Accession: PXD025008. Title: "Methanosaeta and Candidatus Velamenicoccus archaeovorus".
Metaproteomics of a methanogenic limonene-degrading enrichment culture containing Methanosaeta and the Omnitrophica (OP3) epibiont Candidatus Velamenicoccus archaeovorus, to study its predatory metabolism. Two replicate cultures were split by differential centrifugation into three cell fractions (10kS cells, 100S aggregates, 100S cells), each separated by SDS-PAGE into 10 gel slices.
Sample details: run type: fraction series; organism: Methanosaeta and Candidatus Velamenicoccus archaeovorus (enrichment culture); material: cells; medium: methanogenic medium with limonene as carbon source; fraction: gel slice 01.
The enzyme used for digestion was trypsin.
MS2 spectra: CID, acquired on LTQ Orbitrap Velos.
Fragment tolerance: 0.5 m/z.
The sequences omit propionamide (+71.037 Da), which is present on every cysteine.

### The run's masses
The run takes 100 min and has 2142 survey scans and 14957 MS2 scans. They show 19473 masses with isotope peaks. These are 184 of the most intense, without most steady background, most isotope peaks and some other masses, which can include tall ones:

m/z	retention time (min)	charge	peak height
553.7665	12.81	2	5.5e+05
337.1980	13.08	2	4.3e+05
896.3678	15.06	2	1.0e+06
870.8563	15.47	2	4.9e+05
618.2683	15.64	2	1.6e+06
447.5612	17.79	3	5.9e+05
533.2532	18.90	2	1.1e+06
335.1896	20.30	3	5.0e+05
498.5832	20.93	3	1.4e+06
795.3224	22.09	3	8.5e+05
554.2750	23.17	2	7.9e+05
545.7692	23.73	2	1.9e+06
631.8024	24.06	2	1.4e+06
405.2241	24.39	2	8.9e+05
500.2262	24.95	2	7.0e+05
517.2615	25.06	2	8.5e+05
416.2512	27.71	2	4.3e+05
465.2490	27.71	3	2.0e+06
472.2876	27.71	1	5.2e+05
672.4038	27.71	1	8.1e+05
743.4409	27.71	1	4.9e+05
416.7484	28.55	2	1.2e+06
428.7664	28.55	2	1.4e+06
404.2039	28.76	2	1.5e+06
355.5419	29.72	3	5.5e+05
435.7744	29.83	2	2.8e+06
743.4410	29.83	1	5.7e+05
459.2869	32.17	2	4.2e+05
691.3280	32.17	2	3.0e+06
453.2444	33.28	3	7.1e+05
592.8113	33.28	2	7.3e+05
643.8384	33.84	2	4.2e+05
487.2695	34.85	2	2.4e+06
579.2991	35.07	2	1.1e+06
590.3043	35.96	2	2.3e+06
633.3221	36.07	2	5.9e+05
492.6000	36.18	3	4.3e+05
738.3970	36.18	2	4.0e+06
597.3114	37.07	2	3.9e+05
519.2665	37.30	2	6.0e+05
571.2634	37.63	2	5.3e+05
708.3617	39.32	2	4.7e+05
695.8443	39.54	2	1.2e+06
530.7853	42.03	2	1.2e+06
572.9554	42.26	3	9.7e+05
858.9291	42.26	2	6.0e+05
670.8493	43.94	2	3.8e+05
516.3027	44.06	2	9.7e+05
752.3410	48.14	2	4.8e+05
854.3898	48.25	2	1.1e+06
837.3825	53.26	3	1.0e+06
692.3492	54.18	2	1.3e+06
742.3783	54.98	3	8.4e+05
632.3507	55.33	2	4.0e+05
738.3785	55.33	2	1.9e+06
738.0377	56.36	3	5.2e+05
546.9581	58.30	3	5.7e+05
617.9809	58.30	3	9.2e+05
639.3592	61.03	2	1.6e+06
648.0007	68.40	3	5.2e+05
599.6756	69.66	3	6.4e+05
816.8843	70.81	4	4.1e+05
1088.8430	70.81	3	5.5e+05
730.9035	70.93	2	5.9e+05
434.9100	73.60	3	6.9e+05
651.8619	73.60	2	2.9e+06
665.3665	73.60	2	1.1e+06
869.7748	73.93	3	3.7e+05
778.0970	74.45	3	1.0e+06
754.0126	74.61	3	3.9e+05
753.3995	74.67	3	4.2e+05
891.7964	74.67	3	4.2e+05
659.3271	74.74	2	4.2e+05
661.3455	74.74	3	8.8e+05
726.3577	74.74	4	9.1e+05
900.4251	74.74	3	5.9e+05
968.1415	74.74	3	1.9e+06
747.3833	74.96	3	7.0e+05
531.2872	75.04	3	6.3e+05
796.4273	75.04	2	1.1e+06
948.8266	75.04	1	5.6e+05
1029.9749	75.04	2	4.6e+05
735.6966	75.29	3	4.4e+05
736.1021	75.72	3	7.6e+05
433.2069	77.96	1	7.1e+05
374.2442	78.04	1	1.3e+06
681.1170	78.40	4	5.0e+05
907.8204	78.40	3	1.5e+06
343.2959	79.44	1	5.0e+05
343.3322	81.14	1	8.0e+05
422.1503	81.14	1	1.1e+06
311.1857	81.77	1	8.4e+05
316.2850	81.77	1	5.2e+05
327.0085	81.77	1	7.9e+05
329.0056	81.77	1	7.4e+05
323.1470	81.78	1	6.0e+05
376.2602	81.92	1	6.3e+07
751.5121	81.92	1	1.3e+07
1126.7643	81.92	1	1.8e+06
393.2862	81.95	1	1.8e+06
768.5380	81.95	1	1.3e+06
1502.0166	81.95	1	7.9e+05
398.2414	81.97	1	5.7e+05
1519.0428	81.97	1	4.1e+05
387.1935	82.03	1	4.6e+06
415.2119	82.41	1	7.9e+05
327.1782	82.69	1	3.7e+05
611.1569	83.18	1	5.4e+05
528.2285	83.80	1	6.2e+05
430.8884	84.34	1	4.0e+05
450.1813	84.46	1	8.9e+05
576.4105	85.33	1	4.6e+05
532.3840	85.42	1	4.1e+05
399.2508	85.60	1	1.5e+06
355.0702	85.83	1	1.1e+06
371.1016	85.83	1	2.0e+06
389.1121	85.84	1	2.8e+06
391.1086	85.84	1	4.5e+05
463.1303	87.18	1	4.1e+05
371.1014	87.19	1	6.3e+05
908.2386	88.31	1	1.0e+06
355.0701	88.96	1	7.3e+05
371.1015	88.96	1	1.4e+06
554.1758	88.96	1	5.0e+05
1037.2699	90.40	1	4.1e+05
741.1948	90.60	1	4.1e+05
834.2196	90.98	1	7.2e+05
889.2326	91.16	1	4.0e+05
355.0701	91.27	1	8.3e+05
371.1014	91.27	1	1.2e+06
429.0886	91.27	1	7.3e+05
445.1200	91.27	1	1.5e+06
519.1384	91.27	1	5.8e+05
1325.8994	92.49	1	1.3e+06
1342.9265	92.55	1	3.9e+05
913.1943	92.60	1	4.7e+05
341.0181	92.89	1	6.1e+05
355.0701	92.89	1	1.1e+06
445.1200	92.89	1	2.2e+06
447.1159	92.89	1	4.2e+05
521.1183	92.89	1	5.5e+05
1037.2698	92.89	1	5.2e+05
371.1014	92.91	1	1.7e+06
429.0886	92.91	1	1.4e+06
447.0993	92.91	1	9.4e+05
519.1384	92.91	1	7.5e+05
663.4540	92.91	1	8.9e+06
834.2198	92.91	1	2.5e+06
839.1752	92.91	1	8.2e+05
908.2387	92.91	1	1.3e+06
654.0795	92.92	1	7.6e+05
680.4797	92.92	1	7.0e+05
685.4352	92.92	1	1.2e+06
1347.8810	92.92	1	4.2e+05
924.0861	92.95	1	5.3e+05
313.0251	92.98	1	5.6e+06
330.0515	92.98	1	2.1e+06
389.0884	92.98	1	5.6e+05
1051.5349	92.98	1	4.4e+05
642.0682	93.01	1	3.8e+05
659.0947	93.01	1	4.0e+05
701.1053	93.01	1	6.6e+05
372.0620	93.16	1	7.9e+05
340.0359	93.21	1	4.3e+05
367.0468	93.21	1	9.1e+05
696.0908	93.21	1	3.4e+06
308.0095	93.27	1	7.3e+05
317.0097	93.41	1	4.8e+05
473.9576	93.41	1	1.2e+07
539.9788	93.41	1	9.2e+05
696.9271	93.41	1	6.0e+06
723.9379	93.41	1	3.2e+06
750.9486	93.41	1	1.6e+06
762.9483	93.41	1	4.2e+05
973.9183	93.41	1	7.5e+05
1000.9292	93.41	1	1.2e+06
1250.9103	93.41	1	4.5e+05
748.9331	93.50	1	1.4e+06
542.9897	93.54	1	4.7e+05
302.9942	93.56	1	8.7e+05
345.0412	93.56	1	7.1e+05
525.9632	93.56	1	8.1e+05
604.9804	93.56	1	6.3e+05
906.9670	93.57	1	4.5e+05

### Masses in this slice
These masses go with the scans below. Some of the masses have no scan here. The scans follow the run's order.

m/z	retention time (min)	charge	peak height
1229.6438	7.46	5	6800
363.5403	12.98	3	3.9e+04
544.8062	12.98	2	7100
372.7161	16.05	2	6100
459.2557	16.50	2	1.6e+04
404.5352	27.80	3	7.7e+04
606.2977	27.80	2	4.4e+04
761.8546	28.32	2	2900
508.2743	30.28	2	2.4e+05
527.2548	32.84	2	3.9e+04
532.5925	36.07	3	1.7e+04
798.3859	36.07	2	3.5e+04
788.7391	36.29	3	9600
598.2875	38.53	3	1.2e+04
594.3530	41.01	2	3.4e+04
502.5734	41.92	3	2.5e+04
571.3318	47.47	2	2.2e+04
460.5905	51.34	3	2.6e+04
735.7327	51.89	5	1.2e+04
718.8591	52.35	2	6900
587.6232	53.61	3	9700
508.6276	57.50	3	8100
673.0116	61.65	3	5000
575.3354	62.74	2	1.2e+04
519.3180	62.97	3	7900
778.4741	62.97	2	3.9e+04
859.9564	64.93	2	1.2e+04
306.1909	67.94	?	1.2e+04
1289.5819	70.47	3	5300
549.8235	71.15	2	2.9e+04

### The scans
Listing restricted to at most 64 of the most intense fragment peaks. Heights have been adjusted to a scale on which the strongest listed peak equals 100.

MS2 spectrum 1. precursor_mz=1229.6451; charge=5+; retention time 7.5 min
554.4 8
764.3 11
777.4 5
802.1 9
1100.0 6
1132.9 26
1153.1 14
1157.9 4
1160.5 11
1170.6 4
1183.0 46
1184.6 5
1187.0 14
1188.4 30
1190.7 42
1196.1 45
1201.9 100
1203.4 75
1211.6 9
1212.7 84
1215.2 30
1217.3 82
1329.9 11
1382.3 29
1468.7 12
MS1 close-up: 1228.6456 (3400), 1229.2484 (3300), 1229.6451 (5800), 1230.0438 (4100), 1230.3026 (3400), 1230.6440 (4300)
Peak assignments: none made
Interpretation: none found

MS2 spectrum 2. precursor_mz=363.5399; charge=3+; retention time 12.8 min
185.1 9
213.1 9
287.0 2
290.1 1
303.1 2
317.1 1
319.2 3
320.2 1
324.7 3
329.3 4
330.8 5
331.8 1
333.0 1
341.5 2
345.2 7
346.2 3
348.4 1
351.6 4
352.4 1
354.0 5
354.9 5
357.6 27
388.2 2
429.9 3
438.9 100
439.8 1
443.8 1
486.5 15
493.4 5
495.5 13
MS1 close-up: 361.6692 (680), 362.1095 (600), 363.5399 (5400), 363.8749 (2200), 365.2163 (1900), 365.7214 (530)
Peak assignments: 303.1 = y2 | 388.2 = y8++ | 438.9 = y9++ | 495.5 = y10++ | 213.1 = b2 | 486.5 = y10-H2O++ | 185.1 = a2 | 357.6 = p-H2O+++
Interpretation: VLTDAAASGKR
How sure: 99%
Could also be: none close

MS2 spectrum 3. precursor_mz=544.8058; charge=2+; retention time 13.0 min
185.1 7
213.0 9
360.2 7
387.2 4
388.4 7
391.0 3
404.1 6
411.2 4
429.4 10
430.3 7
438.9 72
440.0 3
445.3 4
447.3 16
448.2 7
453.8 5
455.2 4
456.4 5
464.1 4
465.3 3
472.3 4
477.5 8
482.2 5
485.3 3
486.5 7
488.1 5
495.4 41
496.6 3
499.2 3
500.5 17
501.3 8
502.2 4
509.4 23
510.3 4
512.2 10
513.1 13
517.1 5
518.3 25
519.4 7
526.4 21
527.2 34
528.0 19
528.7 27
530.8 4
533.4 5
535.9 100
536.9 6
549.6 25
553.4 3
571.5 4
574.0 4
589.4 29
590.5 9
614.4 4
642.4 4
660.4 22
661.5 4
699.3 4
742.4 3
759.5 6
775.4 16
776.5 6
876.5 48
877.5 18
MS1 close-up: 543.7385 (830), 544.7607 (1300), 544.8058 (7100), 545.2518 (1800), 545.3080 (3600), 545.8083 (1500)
The same neutral mass as scan 2, in a different charge state and at about the same time. The peaks in common include scan 2's b2, y9++ and y10++.
Peak assignments: 360.2 = y3 | 447.3 = y4 | 518.3 = y5 | 589.4 = y6 | 660.4 = y7 | 775.4 = y8 | 876.5 = y9 | 438.9 = y9++ | 495.4 = y10++ | 213.0 = b2 | 411.2 = b4-H2O | 482.2 = b5-H2O | 553.4 = b6-H2O | 472.3 = a5 | 614.4 = a7 | 429.4 = b4 or y4-H2O | 535.9 = p-H2O++ | 448.2 = y4 13C | 519.4 = y5 13C | 590.5 = y6 13C | 661.5 = y7 13C | 776.5 = y8 13C | 877.5 = y9 13C
Interpretation: VLTDAAASGKR
How sure: 99%
Could also be: none close

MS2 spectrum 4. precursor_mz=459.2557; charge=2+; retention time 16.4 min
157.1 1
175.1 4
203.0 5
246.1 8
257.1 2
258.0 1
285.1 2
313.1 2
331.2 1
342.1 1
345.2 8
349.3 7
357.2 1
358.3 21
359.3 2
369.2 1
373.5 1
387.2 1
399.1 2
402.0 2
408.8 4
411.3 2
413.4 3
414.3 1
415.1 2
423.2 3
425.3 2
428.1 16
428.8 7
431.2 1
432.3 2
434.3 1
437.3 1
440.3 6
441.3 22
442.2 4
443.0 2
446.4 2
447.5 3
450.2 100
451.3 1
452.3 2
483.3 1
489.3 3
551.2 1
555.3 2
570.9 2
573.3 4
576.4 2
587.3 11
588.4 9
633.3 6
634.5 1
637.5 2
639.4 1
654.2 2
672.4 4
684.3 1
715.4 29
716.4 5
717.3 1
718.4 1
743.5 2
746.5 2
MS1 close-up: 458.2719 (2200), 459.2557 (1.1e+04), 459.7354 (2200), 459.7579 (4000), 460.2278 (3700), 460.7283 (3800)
Peak assignments: 246.1 = y2 | 345.2 = y3 | 587.3 = y5 | 715.4 = y6 | 358.3 = y6++ | 408.8 = y7++ | 203.0 = b2 | 573.3 = b5 | 672.4 = b6 | 440.3 = y4-H2O | 441.3 = y4-NH3 | 450.2 = p-H2O++ | 716.4 = y6 13C
Interpretation: TTQELVAR
How sure: 99%
Could also be: none close

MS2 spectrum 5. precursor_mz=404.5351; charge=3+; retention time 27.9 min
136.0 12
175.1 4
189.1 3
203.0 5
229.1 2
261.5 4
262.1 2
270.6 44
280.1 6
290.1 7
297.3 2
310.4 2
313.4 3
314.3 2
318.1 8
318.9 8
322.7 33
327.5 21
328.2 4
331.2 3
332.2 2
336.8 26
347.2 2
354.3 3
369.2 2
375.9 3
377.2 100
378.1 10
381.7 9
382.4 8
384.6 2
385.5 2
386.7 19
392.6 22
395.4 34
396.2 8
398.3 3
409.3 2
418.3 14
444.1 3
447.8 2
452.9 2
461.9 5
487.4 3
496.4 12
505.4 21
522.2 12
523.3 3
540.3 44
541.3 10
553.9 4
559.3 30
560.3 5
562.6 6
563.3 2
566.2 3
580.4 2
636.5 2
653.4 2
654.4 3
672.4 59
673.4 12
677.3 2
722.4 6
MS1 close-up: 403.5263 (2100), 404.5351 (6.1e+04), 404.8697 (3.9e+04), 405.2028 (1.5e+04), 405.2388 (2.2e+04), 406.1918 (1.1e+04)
Peak assignments: 290.1 = y2 | 377.2 = y3 | 540.3 = y4 | 270.6 = y4++ | 653.4 = y5 | 505.4 = y8++ | 203.0 = b2 | 331.2 = b3 | 559.3 = b5 | 280.1 = b5++ | 672.4 = b6 | 336.8 = b6++ | 418.3 = b7++ | 461.9 = b8++ | 522.2 = y4-H2O | 496.4 = y8-H2O++ | 654.4 = b6-H2O | 327.5 = y5++ or b6-H2O++ | 136.0 = imm Y | 378.1 = y3 13C | 560.3 = b5 13C | 673.4 = b6 13C
Interpretation: SDKIDLYSDR
How sure: 85%
Could also be: SDKIDIYSDR, 10%
The I/L forms fit the peaks equally well.

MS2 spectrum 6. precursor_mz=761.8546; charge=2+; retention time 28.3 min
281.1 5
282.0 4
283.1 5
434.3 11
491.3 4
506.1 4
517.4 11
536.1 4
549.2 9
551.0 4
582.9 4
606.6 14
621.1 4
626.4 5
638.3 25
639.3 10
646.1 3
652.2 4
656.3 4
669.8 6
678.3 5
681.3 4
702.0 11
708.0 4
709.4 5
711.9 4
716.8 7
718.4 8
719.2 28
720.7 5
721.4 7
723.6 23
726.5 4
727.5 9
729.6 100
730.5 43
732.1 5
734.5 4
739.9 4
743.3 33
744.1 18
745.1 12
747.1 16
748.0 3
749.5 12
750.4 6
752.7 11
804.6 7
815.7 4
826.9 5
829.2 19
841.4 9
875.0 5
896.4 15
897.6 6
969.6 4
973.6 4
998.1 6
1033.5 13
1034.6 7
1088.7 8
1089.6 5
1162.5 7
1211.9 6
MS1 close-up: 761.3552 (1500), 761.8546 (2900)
Peak assignments: 434.3 = y4 | 549.2 = y5 | 678.3 = y6 | 749.5 = y7 | 896.4 = y8 | 1033.5 = y9 | 517.4 = y9++ | 1162.5 = y10 | 638.3 = y11++ | 626.4 = b5 | 973.6 = b8 | 1088.7 = b9 | 752.7 = p-H2O++ | 750.4 = y7 13C | 897.6 = y8 13C | 1034.6 = y9 13C | 1089.6 = b9 13C
Interpretation: FVLEHM[+15.9949]AEDASTR via the M+1 peak
How sure: 99%
Could also be: none close

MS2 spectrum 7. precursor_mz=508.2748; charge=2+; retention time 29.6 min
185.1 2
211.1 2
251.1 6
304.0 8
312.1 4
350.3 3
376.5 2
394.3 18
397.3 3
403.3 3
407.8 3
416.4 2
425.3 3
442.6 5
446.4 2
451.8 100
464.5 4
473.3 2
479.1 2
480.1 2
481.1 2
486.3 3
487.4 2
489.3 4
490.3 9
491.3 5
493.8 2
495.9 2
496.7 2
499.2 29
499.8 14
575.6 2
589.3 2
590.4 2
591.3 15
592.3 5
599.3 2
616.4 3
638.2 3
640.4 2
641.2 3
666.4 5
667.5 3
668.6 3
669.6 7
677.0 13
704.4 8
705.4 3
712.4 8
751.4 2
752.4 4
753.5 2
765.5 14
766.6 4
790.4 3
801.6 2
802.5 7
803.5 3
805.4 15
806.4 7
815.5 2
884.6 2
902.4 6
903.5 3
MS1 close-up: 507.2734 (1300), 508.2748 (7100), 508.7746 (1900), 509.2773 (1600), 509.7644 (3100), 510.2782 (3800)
Peak assignments: 591.3 = y5 | 704.4 = y6 | 805.4 = y7 | 902.4 = y8 | 451.8 = y8++ | 211.1 = b2 | 312.1 = b3 | 425.3 = b4 | 712.4 = b7 | 486.3 = y4-H2O | 394.3 = y7-H2O++ | 397.3 = a4 | 499.2 = p-H2O++ | 592.3 = y5 13C | 705.4 = y6 13C | 806.4 = y7 13C | 903.5 = y8 13C
Interpretation: IPTLSAEER
How sure: 75%
Could also be: another sequence or form, 25%

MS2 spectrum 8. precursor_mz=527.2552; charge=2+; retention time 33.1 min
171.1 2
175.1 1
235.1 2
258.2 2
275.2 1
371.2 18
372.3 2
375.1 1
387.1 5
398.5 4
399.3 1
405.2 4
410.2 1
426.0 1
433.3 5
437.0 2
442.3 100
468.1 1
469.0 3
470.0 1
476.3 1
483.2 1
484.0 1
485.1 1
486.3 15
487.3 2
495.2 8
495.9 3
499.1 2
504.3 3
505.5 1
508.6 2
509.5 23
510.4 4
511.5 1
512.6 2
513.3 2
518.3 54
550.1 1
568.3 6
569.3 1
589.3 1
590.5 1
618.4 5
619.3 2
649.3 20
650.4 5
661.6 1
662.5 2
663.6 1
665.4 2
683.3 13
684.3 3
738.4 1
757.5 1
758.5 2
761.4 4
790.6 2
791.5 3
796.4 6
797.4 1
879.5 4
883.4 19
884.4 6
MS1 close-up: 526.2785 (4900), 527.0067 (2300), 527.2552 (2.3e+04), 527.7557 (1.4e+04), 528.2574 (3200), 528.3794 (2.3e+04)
Peak assignments: 371.2 = y3 | 486.3 = y4 | 649.3 = y5 | 796.4 = y6 | 883.4 = y7 | 442.3 = y7++ | 405.2 = b4 | 568.3 = b5 | 683.3 = b6 | 879.5 = b8 | 387.1 = b4-H2O | 518.3 = p-H2O++ | 372.3 = y3 13C | 487.3 = y4 13C | 569.3 = b5 13C | 650.4 = y5 13C | 684.3 = b6 13C | 797.4 = y6 13C | 884.4 = y7 13C
Interpretation: GISM[+15.9949]YDPVR
How sure: 99%
Could also be: none close

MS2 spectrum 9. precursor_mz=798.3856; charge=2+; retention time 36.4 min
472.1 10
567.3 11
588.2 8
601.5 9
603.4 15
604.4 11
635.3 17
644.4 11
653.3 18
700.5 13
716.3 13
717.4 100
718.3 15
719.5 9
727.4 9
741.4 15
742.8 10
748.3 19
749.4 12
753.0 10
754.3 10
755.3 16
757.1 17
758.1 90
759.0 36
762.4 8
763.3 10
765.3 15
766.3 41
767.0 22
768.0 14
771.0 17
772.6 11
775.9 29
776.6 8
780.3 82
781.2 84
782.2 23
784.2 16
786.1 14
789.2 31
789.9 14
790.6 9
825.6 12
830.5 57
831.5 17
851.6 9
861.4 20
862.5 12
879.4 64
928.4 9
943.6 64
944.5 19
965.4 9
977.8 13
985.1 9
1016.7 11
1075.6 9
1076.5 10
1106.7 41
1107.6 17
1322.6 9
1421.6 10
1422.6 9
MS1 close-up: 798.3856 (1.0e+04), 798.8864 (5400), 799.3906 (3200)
Peak assignments: 603.4 = y5 | 717.4 = y6 | 830.5 = y7 | 943.6 = y8 | 1106.7 = y9 | 653.3 = b6 | 766.3 = b7 | 879.4 = b8 | 1421.6 = b13 | 635.3 = b6-H2O | 748.3 = b7-H2O | 861.4 = b8-H2O | 1322.6 = b12 or y11 | 789.2 = p-H2O++ | 718.3 = y6 13C | 831.5 = y7 13C | 862.5 = b8-H2O 13C | 944.5 = y8 13C | 1107.6 = y9 13C | 1422.6 = b13 13C
Interpretation: SGESEYLINNNTVR
How sure: 99%
Could also be: none close

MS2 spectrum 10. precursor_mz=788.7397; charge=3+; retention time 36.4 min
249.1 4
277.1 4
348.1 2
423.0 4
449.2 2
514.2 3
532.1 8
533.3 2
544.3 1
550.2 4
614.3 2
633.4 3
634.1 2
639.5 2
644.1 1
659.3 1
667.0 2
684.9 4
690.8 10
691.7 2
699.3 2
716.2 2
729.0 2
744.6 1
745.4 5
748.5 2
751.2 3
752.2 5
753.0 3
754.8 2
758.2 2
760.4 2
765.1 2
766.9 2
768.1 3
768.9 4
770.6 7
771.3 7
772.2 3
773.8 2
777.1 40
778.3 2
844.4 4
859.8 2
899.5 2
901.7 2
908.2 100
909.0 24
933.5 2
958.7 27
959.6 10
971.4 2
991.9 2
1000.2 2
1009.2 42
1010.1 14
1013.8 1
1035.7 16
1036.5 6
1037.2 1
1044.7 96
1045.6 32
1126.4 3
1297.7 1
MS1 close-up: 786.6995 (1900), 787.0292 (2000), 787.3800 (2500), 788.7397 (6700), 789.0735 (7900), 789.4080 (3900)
Peak assignments: none made
Interpretation: no confident match

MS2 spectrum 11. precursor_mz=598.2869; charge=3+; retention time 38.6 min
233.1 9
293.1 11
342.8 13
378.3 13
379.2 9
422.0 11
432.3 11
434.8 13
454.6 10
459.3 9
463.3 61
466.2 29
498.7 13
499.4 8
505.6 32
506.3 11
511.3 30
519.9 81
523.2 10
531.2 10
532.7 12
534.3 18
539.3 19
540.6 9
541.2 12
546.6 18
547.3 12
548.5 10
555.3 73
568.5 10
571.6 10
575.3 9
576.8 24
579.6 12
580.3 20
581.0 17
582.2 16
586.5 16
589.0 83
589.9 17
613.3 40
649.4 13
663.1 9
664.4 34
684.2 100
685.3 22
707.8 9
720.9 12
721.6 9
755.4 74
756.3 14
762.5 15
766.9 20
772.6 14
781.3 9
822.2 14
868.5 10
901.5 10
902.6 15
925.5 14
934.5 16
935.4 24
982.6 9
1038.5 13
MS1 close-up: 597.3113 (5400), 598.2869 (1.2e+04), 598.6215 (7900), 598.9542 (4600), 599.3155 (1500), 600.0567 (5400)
Peak assignments: 466.2 = y4 | 613.3 = y5 | 684.2 = y6 | 342.8 = y6++ | 755.4 = y7 | 868.5 = y8 | 434.8 = y8++ | 982.6 = y9 | 766.9 = y14++ | 925.5 = b8 | 463.3 = b8++ | 1038.5 = b9 | 519.9 = b9++ | 555.3 = b10++ | 664.4 = b12++ | 707.8 = b13++ | 233.1 = a2 | 685.3 = y6 13C | 756.3 = y7 13C
Interpretation: LM[+15.9949]GEHNINIAAM[+15.9949]SFGR
How sure: 99%
Could also be: none close

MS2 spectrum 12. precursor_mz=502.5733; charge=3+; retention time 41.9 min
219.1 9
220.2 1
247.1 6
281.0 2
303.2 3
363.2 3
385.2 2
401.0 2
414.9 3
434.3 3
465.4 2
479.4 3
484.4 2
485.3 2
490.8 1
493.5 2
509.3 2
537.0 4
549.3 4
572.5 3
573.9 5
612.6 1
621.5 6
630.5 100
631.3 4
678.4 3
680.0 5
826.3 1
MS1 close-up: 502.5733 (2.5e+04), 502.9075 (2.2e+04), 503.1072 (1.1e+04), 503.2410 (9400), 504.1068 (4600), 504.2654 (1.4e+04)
Peak assignments: 363.2 = y3 | 434.3 = y4 | 549.3 = y5 | 678.4 = y6 | 573.9 = y10++ | 630.5 = y11++ | 680.0 = y12++ | 247.1 = b2 | 479.4 = b8++ | 537.0 = b9++ | 572.5 = b10++ | 621.5 = y11-H2O++ | 219.1 = a2
Interpretation: FVLEHMAEDASTR
How sure: 99%
Could also be: none close

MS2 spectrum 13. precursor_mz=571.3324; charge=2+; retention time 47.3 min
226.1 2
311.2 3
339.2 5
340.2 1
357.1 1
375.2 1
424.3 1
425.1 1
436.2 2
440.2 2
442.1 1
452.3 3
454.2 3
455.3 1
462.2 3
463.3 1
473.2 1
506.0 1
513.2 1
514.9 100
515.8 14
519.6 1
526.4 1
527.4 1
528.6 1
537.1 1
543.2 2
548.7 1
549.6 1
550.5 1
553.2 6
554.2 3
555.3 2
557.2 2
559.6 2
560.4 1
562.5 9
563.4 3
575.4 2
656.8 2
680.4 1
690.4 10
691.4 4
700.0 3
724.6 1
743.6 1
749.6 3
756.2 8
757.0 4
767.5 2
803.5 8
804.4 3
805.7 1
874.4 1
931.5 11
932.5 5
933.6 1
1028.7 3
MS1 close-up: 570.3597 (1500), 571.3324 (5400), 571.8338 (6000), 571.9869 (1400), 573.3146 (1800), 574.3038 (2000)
Peak assignments: 462.2 = y4 | 690.4 = y6 | 803.5 = y7 | 931.5 = y9 | 1028.7 = y10 | 514.9 = y10++ | 339.2 = b4 | 452.3 = b5 | 311.2 = a4 | 562.5 = p-H2O++ | 463.3 = y4 13C | 691.4 = y6 13C | 804.4 = y7 13C | 932.5 = y9 13C
Interpretation: IPGAIDISISR
How sure: 99%
Could also be: none close

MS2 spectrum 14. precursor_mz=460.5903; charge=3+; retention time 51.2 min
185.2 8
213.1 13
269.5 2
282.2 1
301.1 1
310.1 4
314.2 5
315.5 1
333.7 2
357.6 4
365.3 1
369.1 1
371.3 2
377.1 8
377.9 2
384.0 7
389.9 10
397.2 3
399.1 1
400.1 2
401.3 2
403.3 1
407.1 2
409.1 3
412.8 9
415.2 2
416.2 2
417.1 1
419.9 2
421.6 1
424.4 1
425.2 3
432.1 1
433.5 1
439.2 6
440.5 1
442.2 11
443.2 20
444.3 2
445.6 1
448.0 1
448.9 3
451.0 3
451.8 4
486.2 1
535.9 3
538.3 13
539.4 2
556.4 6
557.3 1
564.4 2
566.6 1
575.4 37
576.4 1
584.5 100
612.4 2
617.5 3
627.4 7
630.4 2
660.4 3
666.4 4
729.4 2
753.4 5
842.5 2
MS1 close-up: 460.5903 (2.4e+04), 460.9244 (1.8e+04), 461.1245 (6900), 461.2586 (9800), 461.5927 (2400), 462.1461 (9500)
Peak assignments: none made
Interpretation: unidentified

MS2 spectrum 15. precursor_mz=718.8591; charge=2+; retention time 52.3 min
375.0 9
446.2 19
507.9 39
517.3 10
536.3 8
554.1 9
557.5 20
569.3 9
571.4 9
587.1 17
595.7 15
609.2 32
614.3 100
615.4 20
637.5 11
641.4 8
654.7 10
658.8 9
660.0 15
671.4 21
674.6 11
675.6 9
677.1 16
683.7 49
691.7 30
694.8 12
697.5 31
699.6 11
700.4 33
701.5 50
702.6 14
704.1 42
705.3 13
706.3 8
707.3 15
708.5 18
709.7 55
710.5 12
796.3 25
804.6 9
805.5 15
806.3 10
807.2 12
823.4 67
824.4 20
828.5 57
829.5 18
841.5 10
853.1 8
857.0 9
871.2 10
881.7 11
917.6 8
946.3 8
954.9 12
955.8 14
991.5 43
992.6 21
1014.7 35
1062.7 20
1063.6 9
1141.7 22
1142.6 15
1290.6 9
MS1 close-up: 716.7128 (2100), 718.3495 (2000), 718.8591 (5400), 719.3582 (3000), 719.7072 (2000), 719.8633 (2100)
Peak assignments: 517.3 = y4 | 614.3 = y5 | 828.5 = y7 | 991.5 = y8 | 1062.7 = y9 | 375.0 = b3 | 446.2 = b4 | 609.2 = b5 | 823.4 = b7 | 1290.6 = b11 | 709.7 = p-H2O++ | 615.4 = y5 13C | 824.4 = b7 13C | 829.5 = y7 13C | 992.6 = y8 13C | 1063.6 = y9 13C
Interpretation: DMQAYLTPEQLK
How sure: 99%
Could also be: none close

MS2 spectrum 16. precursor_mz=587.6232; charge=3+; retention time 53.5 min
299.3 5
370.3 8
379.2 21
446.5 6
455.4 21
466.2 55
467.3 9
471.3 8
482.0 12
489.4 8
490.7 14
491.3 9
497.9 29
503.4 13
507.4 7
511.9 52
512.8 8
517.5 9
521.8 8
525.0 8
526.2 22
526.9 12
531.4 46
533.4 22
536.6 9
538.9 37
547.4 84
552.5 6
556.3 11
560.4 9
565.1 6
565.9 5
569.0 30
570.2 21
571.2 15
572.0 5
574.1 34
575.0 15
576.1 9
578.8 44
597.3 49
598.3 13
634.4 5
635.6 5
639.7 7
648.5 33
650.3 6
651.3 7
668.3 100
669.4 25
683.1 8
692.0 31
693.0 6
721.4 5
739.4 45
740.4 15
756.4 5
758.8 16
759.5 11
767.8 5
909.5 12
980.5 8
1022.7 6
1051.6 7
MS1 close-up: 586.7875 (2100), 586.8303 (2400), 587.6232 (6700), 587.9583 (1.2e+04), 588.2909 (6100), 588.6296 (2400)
Relative to scan 11, the neutral mass is about 31.99 Da lighter. The peaks in common include scan 11's y4. Shifted by that mass, divided by the ion's charge: scan 11's b12++ to 648.5, b13++ to 692.0.
Peak assignments: 379.2 = y3 | 466.2 = y4 | 597.3 = y5 | 299.3 = y5++ | 668.3 = y6 | 739.4 = y7 | 370.3 = y7++ | 758.8 = y14++ | 909.5 = b8 | 455.4 = b8++ | 1022.7 = b9 | 511.9 = b9++ | 547.4 = b10++ | 648.5 = b12++ | 692.0 = b13++ | 650.3 = y6-H2O | 651.3 = y6-NH3 | 756.4 = b14-H2O++ | 467.3 = y4 13C | 598.3 = y5 13C | 669.4 = y6 13C | 740.4 = y7 13C
Interpretation: LMGEHNINIAAMSFGR
How sure: 90%
Could also be: none close

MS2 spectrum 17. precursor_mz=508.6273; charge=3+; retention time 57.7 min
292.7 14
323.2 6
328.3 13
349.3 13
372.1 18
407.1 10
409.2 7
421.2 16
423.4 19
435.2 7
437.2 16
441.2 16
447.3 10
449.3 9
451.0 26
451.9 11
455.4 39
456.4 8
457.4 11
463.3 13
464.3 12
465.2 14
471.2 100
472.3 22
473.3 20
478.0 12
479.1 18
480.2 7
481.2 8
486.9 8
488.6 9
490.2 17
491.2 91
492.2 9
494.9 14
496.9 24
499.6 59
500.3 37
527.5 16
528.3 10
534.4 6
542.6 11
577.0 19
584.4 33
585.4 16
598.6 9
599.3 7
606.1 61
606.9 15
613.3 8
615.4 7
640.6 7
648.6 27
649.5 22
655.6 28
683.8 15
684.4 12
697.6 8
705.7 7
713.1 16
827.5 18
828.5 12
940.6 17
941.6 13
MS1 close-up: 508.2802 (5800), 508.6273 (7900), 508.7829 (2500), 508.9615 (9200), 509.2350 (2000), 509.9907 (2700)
Peak assignments: 372.1 = y3 | 471.2 = y4 | 584.4 = y5 | 455.4 = y8++ | 542.6 = y10++ | 599.3 = y11++ | 648.6 = y12++ | 705.7 = y13++ | 328.3 = b3 | 441.2 = b4 | 615.4 = b6 | 827.5 = b8 | 940.6 = b9 | 527.5 = b10++ | 577.0 = b11++ | 472.3 = y4 13C | 585.4 = y5 13C | 828.5 = b8 13C
Interpretation: LDVISSPDILVQPK
How sure: 99%
Could also be: none close

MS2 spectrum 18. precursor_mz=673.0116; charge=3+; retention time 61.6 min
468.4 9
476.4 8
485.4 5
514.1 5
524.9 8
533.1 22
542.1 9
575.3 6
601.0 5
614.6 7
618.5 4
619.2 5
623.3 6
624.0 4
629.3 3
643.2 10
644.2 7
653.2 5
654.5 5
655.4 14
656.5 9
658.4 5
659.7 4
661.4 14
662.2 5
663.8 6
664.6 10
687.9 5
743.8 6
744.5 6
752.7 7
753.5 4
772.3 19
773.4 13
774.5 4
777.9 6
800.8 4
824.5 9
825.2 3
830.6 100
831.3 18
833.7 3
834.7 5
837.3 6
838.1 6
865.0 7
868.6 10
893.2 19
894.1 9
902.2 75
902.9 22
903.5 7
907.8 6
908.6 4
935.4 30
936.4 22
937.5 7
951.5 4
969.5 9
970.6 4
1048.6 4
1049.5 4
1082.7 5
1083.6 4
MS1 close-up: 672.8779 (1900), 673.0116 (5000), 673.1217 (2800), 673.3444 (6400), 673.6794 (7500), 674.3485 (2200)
Peak assignments: 643.2 = y5 | 772.3 = y6 | 935.4 = y7 | 468.4 = y7++ | 575.3 = y9++ | 902.2 = y15++ | 868.6 = b8 | 969.5 = b9 | 485.4 = b9++ | 1082.7 = b10 | 542.1 = b10++ | 687.9 = b12++ | 951.5 = b9-H2O | 936.4 = y7 13C | 970.6 = b9 13C
Interpretation: TIEEKPAVTIYEEYFGK
How sure: 99%
Could also be: none close

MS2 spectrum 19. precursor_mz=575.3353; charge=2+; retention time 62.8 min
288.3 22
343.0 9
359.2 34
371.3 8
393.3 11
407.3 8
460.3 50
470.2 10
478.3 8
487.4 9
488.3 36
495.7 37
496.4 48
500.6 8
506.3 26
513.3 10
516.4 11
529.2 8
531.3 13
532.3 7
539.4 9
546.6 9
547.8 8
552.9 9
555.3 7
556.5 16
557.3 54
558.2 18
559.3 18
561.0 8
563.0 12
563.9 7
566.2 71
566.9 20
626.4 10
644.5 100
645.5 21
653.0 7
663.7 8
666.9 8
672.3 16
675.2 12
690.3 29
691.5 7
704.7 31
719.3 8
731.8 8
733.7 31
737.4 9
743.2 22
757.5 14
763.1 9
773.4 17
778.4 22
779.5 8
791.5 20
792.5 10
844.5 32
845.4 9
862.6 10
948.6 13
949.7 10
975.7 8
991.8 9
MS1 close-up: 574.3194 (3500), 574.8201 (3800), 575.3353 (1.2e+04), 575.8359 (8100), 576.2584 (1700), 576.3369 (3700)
Peak assignments: 288.3 = y2 | 359.2 = y3 | 460.3 = y4 | 644.5 = y6 | 757.5 = y7 | 844.5 = y8 | 496.4 = y9++ | 393.3 = b4 | 506.3 = b5 | 690.3 = b7 | 791.5 = b8 | 975.7 = b10 | 555.3 = y5-H2O | 626.4 = y6-H2O | 672.3 = b7-H2O | 773.4 = b8-H2O | 478.3 = a5 | 566.2 = p-H2O++ | 645.5 = y6 13C | 792.5 = b8 13C | 845.4 = y8 13C
Interpretation: SAFSIALTALR
How sure: 99%
Could also be: none close

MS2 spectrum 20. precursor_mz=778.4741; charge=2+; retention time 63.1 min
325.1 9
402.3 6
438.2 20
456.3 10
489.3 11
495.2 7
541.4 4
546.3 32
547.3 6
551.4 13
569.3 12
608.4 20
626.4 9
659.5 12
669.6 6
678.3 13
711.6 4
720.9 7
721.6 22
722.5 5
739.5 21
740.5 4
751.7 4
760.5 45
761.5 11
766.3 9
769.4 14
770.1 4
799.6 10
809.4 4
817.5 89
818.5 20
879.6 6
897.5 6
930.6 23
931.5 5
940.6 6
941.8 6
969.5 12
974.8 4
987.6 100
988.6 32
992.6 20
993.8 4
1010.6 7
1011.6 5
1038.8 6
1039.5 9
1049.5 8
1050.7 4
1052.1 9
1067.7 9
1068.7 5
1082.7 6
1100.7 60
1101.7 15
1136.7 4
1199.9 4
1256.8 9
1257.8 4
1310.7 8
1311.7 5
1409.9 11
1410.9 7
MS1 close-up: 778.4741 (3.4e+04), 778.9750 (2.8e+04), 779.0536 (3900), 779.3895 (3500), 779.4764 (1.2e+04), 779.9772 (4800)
Peak assignments: 402.3 = y4 | 489.3 = y5 | 546.3 = y6 | 659.5 = y7 | 760.5 = y8 | 817.5 = y9 | 930.6 = y10 | 987.6 = y11 | 1100.7 = y12 | 1199.9 = y13 | 1256.8 = y14 | 678.3 = y15++ | 456.3 = b5 | 569.3 = b6 | 626.4 = b7 | 739.5 = b8 | 897.5 = b10 | 1010.6 = b11 | 1067.7 = b12 | 1310.7 = b15 | 1409.9 = b16 | 799.6 = y9-H2O | 969.5 = y11-H2O | 1082.7 = y12-H2O | 438.2 = b5-H2O | 551.4 = b6-H2O | 608.4 = b7-H2O | 721.6 = b8-H2O | 879.6 = b10-H2O | 992.6 = b11-H2O | 1136.7 = b13-H2O | 541.4 = a6 | 711.6 = a8 | 769.4 = p-H2O++ | 547.3 = y6 13C | 722.5 = b8-H2O 13C | 740.5 = b8 13C | 761.5 = y8 13C | 818.5 = y9 13C | 931.5 = y10 13C | 988.6 = y11 13C | 993.8 = b11-H2O 13C | 1011.6 = b11 13C | 1068.7 = b12 13C | 1101.7 = y12 13C | 1257.8 = y14 13C | 1311.7 = b15 13C | 1410.9 = b16 13C
Interpretation: ISVGVIGLGTIGSGVVK
How sure: 99%
Could also be: none close

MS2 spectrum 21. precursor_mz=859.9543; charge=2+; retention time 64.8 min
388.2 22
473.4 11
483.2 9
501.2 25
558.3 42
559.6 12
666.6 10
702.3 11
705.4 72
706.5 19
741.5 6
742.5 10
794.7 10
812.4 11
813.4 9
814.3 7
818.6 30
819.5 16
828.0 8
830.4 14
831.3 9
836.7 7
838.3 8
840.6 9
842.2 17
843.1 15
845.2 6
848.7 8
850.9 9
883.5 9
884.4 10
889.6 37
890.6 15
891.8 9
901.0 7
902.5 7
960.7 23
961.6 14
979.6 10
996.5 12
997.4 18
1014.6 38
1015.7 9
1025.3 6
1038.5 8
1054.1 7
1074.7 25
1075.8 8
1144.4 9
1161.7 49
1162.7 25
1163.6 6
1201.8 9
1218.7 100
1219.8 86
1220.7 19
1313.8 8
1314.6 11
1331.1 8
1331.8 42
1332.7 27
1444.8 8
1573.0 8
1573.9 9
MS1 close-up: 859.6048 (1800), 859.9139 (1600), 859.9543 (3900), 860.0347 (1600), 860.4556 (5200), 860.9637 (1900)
Peak assignments: 705.4 = y6 | 818.6 = y7 | 889.6 = y8 | 960.7 = y9 | 1074.7 = y10 | 1161.7 = y11 | 1218.7 = y12 | 1331.8 = y13 | 666.6 = y13++ | 388.2 = b5 | 501.2 = b6 | 830.4 = b10 | 1014.6 = b12 | 1444.8 = b16 | 483.2 = b6-H2O | 741.5 = b9-H2O | 812.4 = b10-H2O | 883.5 = b11-H2O | 884.4 = b11-NH3 | 996.5 = b12-H2O | 997.4 = b12-NH3 | 1314.6 = b15-NH3 | 473.4 = a6 | 558.3 = y5 or b7 | 850.9 = p-H2O++ | 706.5 = y6 13C | 819.5 = y7 13C | 831.3 = b10 13C | 890.6 = y8 13C | 961.6 = y9 13C | 1015.7 = b12 13C | 1075.8 = y10 13C | 1162.7 = y11 13C | 1219.8 = y12 13C | 1332.7 = y13 13C
Interpretation: GGSDAIGSNAAIFGILQK
How sure: 99%
Could also be: none close

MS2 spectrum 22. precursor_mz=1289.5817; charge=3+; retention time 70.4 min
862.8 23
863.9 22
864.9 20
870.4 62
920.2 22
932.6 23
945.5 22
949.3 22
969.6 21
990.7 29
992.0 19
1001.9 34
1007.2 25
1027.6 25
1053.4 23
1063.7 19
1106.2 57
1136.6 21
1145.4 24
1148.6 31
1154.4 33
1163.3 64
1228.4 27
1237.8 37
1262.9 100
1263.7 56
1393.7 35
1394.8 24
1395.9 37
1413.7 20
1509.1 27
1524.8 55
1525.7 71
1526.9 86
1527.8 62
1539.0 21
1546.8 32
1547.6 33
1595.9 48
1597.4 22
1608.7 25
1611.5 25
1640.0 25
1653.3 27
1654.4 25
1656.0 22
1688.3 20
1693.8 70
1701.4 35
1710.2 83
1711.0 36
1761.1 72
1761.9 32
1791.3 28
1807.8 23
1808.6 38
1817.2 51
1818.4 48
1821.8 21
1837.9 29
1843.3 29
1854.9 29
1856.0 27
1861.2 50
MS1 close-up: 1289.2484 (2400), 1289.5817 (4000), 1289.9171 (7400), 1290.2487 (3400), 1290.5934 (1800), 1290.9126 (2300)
Peak assignments: 1148.6 = y10 | 1262.9 = y11 | 1393.7 = y12 | 1524.8 = y13 | 1053.4 = b9 | 1413.7 = b12 | 1526.9 = b13 | 1854.9 = b16 | 1539.0 = b27++ | 1595.9 = b28++ | 1653.3 = b29++ | 1710.2 = b30++ | 1817.2 = b32++ | 1837.9 = b16-NH3 | 969.6 = b17-H2O++ | 1228.4 = b22-H2O++ | 1394.8 = y12 13C | 1527.8 = b13 13C | 1856.0 = b16 13C
Interpretation: DVSENTEYDKMTIQTVTADSIMMNNEDNDITLSK via the M+1 peak
How sure: 35%
Could also be: DVSENTEYDKMTIQ[+0.9840]TVTADSIMMNNEDNDITLSK, 30%; DVSENTEYDKMTIQTVTADSIMMN[+0.9840]NEDNDITLSK, 10%; another sequence or form, 25%

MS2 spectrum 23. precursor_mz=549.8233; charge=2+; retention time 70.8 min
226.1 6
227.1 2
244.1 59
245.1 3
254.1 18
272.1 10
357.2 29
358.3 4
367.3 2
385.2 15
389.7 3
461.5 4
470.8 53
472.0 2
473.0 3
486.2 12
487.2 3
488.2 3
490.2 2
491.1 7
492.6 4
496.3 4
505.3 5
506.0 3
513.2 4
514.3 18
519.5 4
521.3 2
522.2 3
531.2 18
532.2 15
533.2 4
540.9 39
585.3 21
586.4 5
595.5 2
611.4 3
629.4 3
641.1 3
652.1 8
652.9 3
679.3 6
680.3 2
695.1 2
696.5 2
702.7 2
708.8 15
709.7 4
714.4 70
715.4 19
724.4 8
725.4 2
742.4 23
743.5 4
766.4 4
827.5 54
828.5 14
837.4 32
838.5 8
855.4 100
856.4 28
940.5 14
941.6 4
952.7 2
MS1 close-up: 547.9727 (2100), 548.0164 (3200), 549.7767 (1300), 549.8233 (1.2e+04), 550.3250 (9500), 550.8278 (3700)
Peak assignments: 357.2 = y3 | 585.3 = y5 | 714.4 = y6 | 827.5 = y7 | 940.5 = y8 | 470.8 = y8++ | 272.1 = b3 | 385.2 = b4 | 629.4 = b6 | 742.4 = b7 | 855.4 = b8 | 952.7 = b9 | 254.1 = b3-H2O | 367.3 = b4-H2O | 496.3 = b5-H2O | 724.4 = b7-H2O | 837.4 = b8-H2O | 244.1 = y2 or a3 | 514.3 = b5 or y9++ | 540.9 = p-H2O++ | 358.3 = y3 13C | 586.4 = y5 13C | 715.4 = y6 13C | 725.4 = b7-H2O 13C | 743.5 = b7 13C | 828.5 = y7 13C | 838.5 = b8-H2O 13C | 856.4 = b8 13C | 941.6 = y8 13C
Interpretation: ASLLEDLIPK
How sure: 99%
Could also be: none close

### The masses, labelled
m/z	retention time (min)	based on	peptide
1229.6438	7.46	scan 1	unassigned
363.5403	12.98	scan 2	VLTDAAASGKR
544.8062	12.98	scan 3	VLTDAAASGKR
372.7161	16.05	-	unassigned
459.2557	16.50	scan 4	TTQELVAR
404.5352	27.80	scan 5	SDKIDLYSDR
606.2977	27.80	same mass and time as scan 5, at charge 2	SDKIDLYSDR
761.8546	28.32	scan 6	FVLEHM[+15.9949]AEDASTR via the M+1 peak
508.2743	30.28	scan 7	IPTLSAEER (uncertain)
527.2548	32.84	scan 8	GISM[+15.9949]YDPVR
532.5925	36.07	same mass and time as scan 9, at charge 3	SGESEYLINNNTVR
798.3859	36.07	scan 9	SGESEYLINNNTVR
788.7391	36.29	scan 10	unassigned
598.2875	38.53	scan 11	LM[+15.9949]GEHNINIAAM[+15.9949]SFGR
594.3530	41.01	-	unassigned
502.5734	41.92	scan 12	FVLEHMAEDASTR
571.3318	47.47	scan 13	IPGAIDISISR
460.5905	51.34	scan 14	unassigned
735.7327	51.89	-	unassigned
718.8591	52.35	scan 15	DMQAYLTPEQLK
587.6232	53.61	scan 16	LMGEHNINIAAMSFGR
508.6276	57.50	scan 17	LDVISSPDILVQPK
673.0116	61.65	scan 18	TIEEKPAVTIYEEYFGK
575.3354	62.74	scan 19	SAFSIALTALR
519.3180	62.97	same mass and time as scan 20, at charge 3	ISVGVIGLGTIGSGVVK
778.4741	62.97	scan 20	ISVGVIGLGTIGSGVVK
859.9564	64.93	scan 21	GGSDAIGSNAAIFGILQK
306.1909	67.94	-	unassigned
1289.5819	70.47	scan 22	DVSENTEYDKMTIQTVTADSIMMNNEDNDITLSK via the M+1 peak (only a guess)
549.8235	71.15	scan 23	ASLLEDLIPK